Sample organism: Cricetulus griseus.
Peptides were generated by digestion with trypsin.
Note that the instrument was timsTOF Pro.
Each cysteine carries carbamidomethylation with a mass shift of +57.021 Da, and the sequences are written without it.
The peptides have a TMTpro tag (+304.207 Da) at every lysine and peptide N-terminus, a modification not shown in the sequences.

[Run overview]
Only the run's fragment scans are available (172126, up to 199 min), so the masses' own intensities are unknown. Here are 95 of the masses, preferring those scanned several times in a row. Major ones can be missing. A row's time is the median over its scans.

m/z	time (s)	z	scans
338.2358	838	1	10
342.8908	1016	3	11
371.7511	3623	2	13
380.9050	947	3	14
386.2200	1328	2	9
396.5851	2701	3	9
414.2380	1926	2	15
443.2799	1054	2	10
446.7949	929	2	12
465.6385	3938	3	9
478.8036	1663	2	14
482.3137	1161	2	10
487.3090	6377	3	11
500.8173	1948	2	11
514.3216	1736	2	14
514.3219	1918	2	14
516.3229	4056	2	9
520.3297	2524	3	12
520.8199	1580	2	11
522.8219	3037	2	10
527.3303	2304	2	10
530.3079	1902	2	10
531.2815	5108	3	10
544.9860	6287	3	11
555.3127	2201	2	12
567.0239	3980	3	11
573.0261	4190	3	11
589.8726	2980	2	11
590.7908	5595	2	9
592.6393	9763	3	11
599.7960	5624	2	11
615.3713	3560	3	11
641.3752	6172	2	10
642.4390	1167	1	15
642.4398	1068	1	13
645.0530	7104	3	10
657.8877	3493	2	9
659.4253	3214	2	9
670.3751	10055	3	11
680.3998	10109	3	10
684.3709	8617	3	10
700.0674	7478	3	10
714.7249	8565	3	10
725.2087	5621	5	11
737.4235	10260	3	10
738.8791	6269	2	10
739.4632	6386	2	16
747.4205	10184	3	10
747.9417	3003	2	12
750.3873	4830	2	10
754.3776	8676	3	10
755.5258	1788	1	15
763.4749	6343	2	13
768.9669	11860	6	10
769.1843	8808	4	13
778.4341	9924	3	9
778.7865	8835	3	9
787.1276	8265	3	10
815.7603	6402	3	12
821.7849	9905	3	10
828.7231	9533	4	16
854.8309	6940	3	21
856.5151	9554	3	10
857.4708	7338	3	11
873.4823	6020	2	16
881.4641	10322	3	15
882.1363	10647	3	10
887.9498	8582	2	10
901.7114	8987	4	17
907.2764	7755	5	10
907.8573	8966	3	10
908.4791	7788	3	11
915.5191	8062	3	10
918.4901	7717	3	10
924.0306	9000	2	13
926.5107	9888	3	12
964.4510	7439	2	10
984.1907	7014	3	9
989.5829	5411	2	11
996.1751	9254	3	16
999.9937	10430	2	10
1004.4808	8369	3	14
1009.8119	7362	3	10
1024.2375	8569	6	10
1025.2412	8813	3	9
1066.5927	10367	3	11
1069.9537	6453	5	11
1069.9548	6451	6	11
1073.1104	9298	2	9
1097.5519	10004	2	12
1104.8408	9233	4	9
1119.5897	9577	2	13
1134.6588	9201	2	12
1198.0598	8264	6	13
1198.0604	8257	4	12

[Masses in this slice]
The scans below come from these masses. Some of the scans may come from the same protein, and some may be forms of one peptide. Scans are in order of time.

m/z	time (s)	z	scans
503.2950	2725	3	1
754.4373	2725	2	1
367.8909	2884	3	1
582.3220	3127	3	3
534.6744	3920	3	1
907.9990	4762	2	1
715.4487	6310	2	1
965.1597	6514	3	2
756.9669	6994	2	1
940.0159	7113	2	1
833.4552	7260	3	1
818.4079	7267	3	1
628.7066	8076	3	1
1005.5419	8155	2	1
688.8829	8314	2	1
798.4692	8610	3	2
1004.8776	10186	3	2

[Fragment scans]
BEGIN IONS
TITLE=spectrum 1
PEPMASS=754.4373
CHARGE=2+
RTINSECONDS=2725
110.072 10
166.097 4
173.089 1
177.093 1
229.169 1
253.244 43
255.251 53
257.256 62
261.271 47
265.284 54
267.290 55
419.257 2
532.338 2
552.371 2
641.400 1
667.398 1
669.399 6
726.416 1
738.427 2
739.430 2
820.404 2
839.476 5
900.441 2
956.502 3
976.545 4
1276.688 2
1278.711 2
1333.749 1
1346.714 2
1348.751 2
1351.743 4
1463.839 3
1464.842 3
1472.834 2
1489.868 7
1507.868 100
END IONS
Putative IDs:
1. GGIHTADTK (0.90)
Protein: RNA 3'-terminal phosphate cyclase (LOC100760159, A0A9J7F9S2)
Ion assignments: 552.371 = y2 | 667.398 = y3 | 738.427 = y4 | 839.476 = y5 | 976.545 = y6 | 419.257 = b2 | 532.338 = b3 | 669.399 = b4 | 956.502 = b7 | 641.400 = a4 | 1507.868 = p | 110.072 = imm. H

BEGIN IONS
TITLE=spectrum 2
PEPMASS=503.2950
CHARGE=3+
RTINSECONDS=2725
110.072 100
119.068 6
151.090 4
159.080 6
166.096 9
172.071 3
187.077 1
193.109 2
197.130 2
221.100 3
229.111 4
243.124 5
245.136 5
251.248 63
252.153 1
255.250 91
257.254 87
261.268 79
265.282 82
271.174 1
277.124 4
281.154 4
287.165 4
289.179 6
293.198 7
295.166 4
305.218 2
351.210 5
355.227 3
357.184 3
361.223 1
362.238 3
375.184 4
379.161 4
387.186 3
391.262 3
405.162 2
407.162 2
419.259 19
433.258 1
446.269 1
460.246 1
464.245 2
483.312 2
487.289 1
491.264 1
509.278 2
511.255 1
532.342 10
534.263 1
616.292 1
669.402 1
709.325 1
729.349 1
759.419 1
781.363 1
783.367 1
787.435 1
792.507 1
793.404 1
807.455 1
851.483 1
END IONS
The same neutral mass as scan 1, at another charge and at about the same time. The peaks in common include scan 1's b2, b3 and b4.
Putative IDs:
1. GGIHTADTK (0.85)
Protein: RNA 3'-terminal phosphate cyclase (LOC100760159, A0A9J7F9S2)
Ion assignments: 362.238 = b1 | 419.259 = b2 | 532.342 = b3 | 669.402 = b4 | 391.262 = a2 | 110.072 = imm. H

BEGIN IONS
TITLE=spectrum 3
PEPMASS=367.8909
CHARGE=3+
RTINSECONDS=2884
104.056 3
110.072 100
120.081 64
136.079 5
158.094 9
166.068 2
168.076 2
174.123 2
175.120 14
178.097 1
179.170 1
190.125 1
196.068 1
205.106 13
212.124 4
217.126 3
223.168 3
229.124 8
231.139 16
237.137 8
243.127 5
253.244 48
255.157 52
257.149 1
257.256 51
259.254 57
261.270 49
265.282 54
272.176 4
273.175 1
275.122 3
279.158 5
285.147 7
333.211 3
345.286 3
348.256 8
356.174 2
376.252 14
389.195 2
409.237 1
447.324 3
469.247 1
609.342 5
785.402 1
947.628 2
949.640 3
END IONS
Putative IDs:
1. AVAFHPR (0.40)
2. AAPREPR selected as M+1 (0.15)
More than one peptide fits the precursor and some of the fragments.
Protein: Ribosome biogenesis protein BOP1 (Bop1, G3HWM5), if the peptide is right
Ion assignments for the first candidate: 175.120 = y1 | 272.176 = y2 | 409.237 = y3 | 376.252 = b1 | 158.094 = y1-NH3 | 348.256 = a1 | 447.324 = a2 | 356.174 = internal AFH | 110.072 = imm. H | 120.081 = imm. F

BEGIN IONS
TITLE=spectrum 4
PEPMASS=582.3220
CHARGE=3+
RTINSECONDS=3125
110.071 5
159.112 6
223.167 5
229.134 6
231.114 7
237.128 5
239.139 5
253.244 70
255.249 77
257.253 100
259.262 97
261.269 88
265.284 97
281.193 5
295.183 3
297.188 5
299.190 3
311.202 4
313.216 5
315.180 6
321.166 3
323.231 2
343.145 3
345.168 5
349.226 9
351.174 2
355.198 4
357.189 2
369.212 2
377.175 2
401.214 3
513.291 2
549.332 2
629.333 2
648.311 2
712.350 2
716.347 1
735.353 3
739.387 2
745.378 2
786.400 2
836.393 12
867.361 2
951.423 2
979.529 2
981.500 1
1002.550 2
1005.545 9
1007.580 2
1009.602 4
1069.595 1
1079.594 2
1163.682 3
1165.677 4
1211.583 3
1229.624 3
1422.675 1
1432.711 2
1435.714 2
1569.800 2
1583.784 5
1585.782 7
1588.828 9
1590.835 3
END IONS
Putative IDs:
1. GKDTSCLAER (0.90)
Protein: Protein canopy homolog 3 (Cnpy3, A0A061IPQ3)
Ion assignments: 648.311 = y5 | 735.353 = y6 | 836.393 = y7 | 951.423 = y8 | 549.332 = b5++ | 629.333 = b6++ | 357.189 = y3-H2O

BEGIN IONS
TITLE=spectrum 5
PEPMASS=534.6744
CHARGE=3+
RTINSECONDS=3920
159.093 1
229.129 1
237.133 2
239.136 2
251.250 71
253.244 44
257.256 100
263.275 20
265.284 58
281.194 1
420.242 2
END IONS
Putative IDs: unidentified

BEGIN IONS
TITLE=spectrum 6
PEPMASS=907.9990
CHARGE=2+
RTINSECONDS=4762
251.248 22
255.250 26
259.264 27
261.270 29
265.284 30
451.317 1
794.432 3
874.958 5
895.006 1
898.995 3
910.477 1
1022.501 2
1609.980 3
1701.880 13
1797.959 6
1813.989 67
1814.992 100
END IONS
Putative IDs:
1. CQSNLDTLQK (0.60)
Protein: General transcription and DNA repair factor IIH helicase subunit XPD (ERCC2, Q60452), if the peptide is right
Ion assignments: 451.317 = y1 | 1022.501 = b6 | 898.995 = p-H2O++ | 1814.992 = p

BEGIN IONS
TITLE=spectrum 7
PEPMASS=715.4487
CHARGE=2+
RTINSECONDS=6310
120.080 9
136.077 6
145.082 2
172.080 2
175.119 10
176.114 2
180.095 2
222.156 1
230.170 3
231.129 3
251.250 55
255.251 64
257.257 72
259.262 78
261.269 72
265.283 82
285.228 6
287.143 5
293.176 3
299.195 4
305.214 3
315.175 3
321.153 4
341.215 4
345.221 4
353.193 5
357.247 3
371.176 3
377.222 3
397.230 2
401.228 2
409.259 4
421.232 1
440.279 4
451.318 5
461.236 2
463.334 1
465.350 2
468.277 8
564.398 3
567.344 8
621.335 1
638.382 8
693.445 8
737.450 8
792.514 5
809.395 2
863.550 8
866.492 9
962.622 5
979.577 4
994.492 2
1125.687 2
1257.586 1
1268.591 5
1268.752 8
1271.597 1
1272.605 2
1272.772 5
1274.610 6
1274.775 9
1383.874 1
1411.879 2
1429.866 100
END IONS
Putative IDs:
1. YVAVELK (0.90)
Protein: Protein canopy homolog 3 (Cnpy3, A0A061IPQ3)
Ion assignments: 451.318 = y1 | 564.398 = y2 | 693.445 = y3 | 792.514 = y4 | 863.550 = y5 | 962.622 = y6 | 468.277 = b1 | 567.344 = b2 | 638.382 = b3 | 737.450 = b4 | 866.492 = b5 | 979.577 = b6 | 440.279 = a1 | 136.077 = imm. Y | 305.214 = intact tag

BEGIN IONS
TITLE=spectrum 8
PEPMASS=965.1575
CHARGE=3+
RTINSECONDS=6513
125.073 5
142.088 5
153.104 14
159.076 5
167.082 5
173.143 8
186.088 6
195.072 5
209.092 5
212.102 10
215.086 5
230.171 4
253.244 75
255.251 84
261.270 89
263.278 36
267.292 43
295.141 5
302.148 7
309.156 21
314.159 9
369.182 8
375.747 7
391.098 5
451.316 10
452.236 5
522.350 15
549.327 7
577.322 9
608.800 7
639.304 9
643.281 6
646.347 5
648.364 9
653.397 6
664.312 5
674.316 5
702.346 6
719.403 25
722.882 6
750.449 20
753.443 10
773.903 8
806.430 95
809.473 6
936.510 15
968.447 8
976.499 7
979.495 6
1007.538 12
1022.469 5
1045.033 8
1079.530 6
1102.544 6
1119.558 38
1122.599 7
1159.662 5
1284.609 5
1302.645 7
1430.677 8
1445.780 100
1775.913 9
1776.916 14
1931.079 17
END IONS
Putative IDs:
1. GSGAAASPTDPMTPGGLGGAEGPMAK (0.99)
Protein: E2 ubiquitin-conjugating enzyme (Ube2s, A0A8C2MYZ5)
Ion assignments: 451.316 = y1 | 522.350 = y2 | 653.397 = y3 | 750.449 = y4 | 936.510 = y6 | 1007.538 = y7 | 646.347 = y11++ | 1445.780 = y13 | 773.903 = y14++ | 577.322 = b4 | 648.364 = b5 | 719.403 = b6 | 806.430 = b7 | 1119.558 = b10 | 1079.530 = y20-NH3++ | 1430.677 = b13-H2O | 549.327 = a4 | 186.088 = internal GGA | 212.102 = internal PGG

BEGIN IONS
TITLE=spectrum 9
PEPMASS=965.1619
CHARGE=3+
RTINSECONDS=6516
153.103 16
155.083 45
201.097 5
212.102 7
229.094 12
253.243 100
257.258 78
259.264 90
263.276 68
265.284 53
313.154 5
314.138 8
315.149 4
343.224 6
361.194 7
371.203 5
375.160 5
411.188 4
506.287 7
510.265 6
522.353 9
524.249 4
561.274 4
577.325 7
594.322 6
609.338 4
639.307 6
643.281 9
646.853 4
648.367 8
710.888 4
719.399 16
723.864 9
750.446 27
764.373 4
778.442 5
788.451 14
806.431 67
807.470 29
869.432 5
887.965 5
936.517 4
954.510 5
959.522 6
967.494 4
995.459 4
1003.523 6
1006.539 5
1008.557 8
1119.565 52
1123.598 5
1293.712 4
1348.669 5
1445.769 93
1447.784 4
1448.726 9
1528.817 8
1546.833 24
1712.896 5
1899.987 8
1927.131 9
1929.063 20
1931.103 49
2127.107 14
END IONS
The same precursor as scan 8 and at about the same time. Shared peaks include that scan's b5, b6, b7, b10, y2, y4, y6 and y13.
Putative IDs:
1. GSGAAASPTDPMTPGGLGGAEGPMAK (0.90)
Protein: E2 ubiquitin-conjugating enzyme (Ube2s, A0A8C2MYZ5)
Ion assignments: 522.353 = y2 | 750.446 = y4 | 807.470 = y5 | 936.517 = y6 | 1445.769 = y13 | 1546.833 = y14 | 887.965 = y16++ | 506.287 = b3 | 577.325 = b4 | 648.367 = b5 | 719.399 = b6 | 806.431 = b7 | 1119.565 = b10 | 1448.726 = b13 | 609.338 = y10-NH3++ | 1528.817 = y14-H2O | 212.102 = internal PGG | 411.188 = internal PTDP

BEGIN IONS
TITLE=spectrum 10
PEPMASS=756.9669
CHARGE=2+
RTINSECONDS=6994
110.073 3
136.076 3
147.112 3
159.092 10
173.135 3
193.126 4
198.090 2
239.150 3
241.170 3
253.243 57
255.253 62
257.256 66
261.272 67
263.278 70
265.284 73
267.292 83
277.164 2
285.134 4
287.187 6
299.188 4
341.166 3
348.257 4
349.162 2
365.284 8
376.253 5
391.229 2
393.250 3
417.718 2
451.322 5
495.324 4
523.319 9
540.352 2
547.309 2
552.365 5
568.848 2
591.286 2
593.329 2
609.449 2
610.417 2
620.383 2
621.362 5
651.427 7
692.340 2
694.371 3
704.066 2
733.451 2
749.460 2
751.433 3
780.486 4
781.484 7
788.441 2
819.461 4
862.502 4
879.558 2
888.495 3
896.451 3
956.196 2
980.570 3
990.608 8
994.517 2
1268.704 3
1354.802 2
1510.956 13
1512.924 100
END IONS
Putative IDs:
1. AFPLEVTK (0.90)
Protein: General transcription and DNA repair factor IIH helicase subunit XPD (ERCC2, Q60452)
Ion assignments: 451.322 = y1 | 552.365 = y2 | 651.427 = y3 | 780.486 = y4 | 990.608 = y6 | 376.253 = b1 | 523.319 = b2 | 620.383 = b3 | 733.451 = b4 | 862.502 = b5 | 348.257 = a1 | 495.324 = a2 | 1512.924 = p

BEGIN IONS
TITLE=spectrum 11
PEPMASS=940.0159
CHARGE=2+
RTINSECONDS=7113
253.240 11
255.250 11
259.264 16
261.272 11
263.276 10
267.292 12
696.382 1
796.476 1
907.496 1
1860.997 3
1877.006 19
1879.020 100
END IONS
Putative IDs:
1. DLYVNIQPLQESR (0.60)
Protein: RNA 3'-terminal phosphate cyclase (LOC100760159, A0A9J7F9S2), if the peptide is right
Ion assignments: 696.382 = b3 | 1879.020 = p

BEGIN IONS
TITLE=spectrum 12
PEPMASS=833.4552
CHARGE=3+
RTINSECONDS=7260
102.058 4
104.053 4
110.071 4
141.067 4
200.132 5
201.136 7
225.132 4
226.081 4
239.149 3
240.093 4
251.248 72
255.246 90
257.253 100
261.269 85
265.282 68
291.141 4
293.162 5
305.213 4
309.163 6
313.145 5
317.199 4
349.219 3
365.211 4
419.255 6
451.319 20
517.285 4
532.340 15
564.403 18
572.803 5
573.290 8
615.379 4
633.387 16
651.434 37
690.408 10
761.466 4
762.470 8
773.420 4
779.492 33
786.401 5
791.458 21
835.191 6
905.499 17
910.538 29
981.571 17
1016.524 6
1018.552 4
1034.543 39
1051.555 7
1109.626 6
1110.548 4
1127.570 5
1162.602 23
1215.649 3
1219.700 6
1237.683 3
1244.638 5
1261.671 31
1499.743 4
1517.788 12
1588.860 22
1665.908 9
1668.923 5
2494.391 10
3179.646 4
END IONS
Putative IDs:
1. NITGTNEQVQQAMQSLK (0.99)
Protein: Pseudouridylate synthase 7 homolog (H671_1g3069, A0A061IP45)
Ion assignments: 451.319 = y1 | 564.403 = y2 | 651.434 = y3 | 779.492 = y4 | 910.538 = y5 | 981.571 = y6 | 1109.626 = y7 | 1237.683 = y8 | 419.255 = b1 | 532.340 = b2 | 633.387 = b3 | 690.408 = b4 | 791.458 = b5 | 905.499 = b6 | 1034.543 = b7 | 1162.602 = b8 | 1261.671 = b9 | 1517.788 = b11 | 762.470 = y4-NH3 | 615.379 = b3-H2O | 1016.524 = b7-H2O | 1244.638 = b9-NH3 | 104.053 = imm. M | 305.213 = intact tag

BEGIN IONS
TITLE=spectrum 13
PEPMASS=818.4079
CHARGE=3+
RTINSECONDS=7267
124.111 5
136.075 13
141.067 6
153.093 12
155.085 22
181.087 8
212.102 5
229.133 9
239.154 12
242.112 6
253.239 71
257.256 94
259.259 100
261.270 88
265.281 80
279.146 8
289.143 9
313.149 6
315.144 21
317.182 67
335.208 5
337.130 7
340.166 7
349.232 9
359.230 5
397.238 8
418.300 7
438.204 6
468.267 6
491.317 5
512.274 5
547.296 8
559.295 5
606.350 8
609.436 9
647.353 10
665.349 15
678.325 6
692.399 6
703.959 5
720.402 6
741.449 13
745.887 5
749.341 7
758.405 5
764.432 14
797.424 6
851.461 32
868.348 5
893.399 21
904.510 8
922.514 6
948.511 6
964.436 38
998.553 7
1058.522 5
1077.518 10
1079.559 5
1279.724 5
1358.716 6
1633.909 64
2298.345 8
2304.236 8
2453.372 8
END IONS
Putative IDs:
1. CLSVSPGGQWLASGSDDGSLR (0.90)
Protein: Ribosome biogenesis protein BOP1 (Bop1, G3HWM5)
Ion assignments: 749.341 = y7 | 893.399 = y9 | 964.436 = y10 | 1077.518 = y11 | 665.349 = b3 | 764.432 = b4 | 851.461 = b5 | 948.511 = b6 | 438.204 = y9-H2O++ | 647.353 = b3-H2O

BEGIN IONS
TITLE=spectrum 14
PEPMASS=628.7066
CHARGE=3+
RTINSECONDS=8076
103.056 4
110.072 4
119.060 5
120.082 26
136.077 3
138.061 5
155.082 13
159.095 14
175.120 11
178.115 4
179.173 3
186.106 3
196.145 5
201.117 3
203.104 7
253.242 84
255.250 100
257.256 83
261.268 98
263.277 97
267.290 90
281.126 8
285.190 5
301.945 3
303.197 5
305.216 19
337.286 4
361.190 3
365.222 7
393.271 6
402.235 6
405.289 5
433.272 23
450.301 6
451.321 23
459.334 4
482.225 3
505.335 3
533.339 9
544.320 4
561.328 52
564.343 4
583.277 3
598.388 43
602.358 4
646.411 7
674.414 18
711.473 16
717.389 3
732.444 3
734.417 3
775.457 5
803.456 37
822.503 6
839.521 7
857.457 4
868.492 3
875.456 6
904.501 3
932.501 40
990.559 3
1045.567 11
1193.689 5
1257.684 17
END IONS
Putative IDs:
1. QQLEELQLFK (0.99)
Protein: Pseudouridylate synthase 7 homolog (H671_1g3069, A0A061IP45)
Ion assignments: 451.321 = y1 | 598.388 = y2 | 711.473 = y3 | 839.521 = y4 | 433.272 = b1 | 561.328 = b2 | 674.414 = b3 | 803.456 = b4 | 932.501 = b5 | 1045.567 = b6 | 822.503 = y4-NH3 | 1193.689 = y7-NH3 | 533.339 = a2 | 646.411 = a3 | 775.457 = a4 | 904.501 = a5 | 120.082 = imm. F | 305.216 = intact tag

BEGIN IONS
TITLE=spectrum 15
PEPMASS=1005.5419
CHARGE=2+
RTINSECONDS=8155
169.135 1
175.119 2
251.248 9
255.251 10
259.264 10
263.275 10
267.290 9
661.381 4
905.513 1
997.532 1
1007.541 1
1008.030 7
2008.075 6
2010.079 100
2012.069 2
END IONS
Putative IDs:
1. DLQPFPVCQALVYR (0.60)
Protein: Ribosome biogenesis protein BOP1 (Bop1, G3HWM5), if the peptide is right
Ion assignments: 175.119 = y1 | 661.381 = b3 | 905.513 = b5 | 2010.079 = p

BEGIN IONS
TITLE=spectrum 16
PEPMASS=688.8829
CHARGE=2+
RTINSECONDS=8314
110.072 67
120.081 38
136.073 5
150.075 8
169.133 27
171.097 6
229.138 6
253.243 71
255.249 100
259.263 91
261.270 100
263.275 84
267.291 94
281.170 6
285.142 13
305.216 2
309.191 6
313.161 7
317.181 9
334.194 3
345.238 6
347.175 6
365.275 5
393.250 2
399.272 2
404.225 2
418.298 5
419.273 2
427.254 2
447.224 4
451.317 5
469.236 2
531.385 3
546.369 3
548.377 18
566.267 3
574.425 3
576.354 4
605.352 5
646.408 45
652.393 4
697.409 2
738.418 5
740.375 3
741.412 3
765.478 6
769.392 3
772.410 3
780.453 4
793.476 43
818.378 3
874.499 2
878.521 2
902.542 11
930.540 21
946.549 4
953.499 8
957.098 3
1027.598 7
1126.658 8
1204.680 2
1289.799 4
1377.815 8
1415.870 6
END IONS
Putative IDs:
1. ILDFHPVTM (0.99)
Protein: General transcription and DNA repair factor IIH helicase subunit XPD (ERCC2, Q60452)
Ion assignments: 447.224 = y4 | 418.298 = b1 | 531.385 = b2 | 646.408 = b3 | 793.476 = b4 | 930.540 = b5 | 1027.598 = b6 | 1126.658 = b7 | 566.267 = y5-H2O | 605.352 = b8-H2O++ | 765.478 = a4 | 902.542 = a5 | 110.072 = imm. H | 120.081 = imm. F | 305.216 = intact tag

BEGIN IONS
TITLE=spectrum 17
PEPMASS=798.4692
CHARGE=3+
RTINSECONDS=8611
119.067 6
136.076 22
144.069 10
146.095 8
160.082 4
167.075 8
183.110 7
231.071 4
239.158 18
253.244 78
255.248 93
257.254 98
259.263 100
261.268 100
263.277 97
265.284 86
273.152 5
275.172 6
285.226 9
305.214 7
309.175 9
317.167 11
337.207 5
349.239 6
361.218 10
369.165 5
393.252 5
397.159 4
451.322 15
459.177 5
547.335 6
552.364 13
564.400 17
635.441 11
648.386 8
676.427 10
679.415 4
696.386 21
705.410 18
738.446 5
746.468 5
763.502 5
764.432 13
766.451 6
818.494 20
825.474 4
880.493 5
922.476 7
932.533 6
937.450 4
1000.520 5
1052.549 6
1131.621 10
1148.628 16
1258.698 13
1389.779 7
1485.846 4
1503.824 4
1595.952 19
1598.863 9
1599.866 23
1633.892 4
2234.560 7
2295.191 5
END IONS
Putative IDs:
1. EITGINDTQILQQALK (0.90)
Protein: ubiquitinyl hydrolase 1 (H671_4g11458, A0A061IA06)
Ion assignments: 451.322 = y1 | 564.400 = y2 | 635.441 = y3 | 763.502 = y4 | 547.335 = b2 | 648.386 = b3 | 705.410 = b4 | 818.494 = b5 | 932.533 = b6 | 1148.628 = b8 | 1389.779 = b10 | 746.468 = y4-NH3 | 305.214 = intact tag

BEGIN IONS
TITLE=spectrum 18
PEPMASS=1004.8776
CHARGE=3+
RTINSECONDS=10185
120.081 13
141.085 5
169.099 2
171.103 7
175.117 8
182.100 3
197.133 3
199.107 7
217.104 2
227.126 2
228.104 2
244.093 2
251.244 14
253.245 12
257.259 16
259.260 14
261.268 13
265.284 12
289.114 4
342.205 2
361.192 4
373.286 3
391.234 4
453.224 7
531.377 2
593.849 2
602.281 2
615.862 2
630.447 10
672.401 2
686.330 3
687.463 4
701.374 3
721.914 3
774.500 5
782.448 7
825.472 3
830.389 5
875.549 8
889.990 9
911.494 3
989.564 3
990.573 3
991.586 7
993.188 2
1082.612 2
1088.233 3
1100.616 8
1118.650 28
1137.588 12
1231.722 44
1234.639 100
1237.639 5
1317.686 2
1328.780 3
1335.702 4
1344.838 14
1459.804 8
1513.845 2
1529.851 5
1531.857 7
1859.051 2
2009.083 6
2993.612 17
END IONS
Putative IDs:
1. LLVGSTDQLLDAFTPPEEPTLQPAR (0.99)
Protein: Ribosome biogenesis protein BOP1 (Bop1, G3HWM5)
Ion assignments: 175.117 = y1 | 782.448 = y7 | 911.494 = y8 | 1137.588 = y10 | 1234.639 = y11 | 1335.702 = y12 | 531.377 = b2 | 630.447 = b3 | 687.463 = b4 | 774.500 = b5 | 875.549 = b6 | 990.573 = b7 | 1118.650 = b8 | 1231.722 = b9 | 1459.804 = b11 | 1317.686 = y12-H2O | 1100.616 = b8-H2O | 1513.845 = b12-NH3 | 199.107 = internal TP | 244.093 = internal DQ | 120.081 = imm. F

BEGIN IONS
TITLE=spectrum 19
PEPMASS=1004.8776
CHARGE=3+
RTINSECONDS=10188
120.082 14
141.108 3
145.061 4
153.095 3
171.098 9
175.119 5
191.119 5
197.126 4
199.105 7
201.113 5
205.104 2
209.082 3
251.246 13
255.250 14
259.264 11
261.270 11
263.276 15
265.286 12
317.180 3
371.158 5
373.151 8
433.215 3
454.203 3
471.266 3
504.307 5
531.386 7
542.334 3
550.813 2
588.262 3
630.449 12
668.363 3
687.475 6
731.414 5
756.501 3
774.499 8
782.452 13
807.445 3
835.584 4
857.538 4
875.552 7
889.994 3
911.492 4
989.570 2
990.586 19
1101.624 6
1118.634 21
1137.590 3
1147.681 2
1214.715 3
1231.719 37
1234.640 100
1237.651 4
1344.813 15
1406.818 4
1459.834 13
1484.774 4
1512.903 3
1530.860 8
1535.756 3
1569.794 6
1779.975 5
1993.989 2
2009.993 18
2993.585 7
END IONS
Same precursor as scan 18 and at about the same time. Recurring here: that scan's b8, b9, b11, y1, y7, y8, y10 and y11.
Putative IDs:
1. LLVGSTDQLLDAFTPPEEPTLQPAR (0.99)
Protein: Ribosome biogenesis protein BOP1 (Bop1, G3HWM5)
Ion assignments: 175.119 = y1 | 471.266 = y4 | 782.452 = y7 | 911.492 = y8 | 1137.590 = y10 | 1234.640 = y11 | 531.386 = b2 | 630.449 = b3 | 687.475 = b4 | 774.499 = b5 | 875.552 = b6 | 990.586 = b7 | 1118.634 = b8 | 1231.719 = b9 | 1344.813 = b10 | 1459.834 = b11 | 1530.860 = b12 | 668.363 = y6-NH3 | 756.501 = b5-H2O | 857.538 = b6-H2O | 1101.624 = b8-NH3 | 1214.715 = b9-NH3 | 145.061 = internal GS | 120.082 = imm. F

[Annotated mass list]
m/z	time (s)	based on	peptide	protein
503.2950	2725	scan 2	GGIHTADTK	RNA 3'-terminal phosphate cyclase (A0A9J7F9S2)
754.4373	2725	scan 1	GGIHTADTK	RNA 3'-terminal phosphate cyclase (A0A9J7F9S2)
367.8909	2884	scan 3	AVAFHPR (only a guess)	Bop1, if the peptide is right
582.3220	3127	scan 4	GKDTSCLAER	Cnpy3
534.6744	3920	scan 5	unknown	-
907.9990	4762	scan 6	CQSNLDTLQK (uncertain)	ERCC2, if the peptide is right
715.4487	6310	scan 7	YVAVELK	Cnpy3
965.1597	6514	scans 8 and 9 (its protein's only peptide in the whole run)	GSGAAASPTDPMTPGGLGGAEGPMAK	Ube2s (rests on one peptide)
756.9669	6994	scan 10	AFPLEVTK	ERCC2
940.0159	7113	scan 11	DLYVNIQPLQESR (uncertain)	RNA 3'-terminal phosphate cyclase (A0A9J7F9S2), if the peptide is right
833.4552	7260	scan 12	NITGTNEQVQQAMQSLK	Pseudouridylate synthase 7 homolog (A0A061IP45)
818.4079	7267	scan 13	CLSVSPGGQWLASGSDDGSLR	Bop1
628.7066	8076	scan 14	QQLEELQLFK	Pseudouridylate synthase 7 homolog (A0A061IP45)
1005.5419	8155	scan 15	DLQPFPVCQALVYR (uncertain)	Bop1, if the peptide is right
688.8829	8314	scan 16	ILDFHPVTM	ERCC2
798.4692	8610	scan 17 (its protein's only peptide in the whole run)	EITGINDTQILQQALK	ubiquitinyl hydrolase 1 (A0A061IA06) (rests on one peptide)
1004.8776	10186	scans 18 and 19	LLVGSTDQLLDAFTPPEEPTLQPAR	Bop1

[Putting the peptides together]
- Scans 4 and 7: 2 peptides of Protein canopy homolog 3 (Cnpy3, A0A061IPQ3). These scans cover residues 53-59 and 200-209 of its 274 residues.
- Scans 10 and 16: 2 peptides of General transcription and DNA repair factor IIH helicase subunit XPD (ERCC2, Q60452). These scans cover residues 62-69 and 470-478 of its 760 residues. Scan 6 may belong here too.
- Scans 12 and 14: 2 peptides of Pseudouridylate synthase 7 homolog (H671_1g3069, A0A061IP45). These scans cover residues 173-182 and 355-371 of its 665 residues.
- Scans 13, 18 and 19: 2 peptides of Ribosome biogenesis protein BOP1 (Bop1, G3HWM5). These scans cover residues 404-424 and 476-500 of its 732 residues. Scans 3 and 15 may belong here too.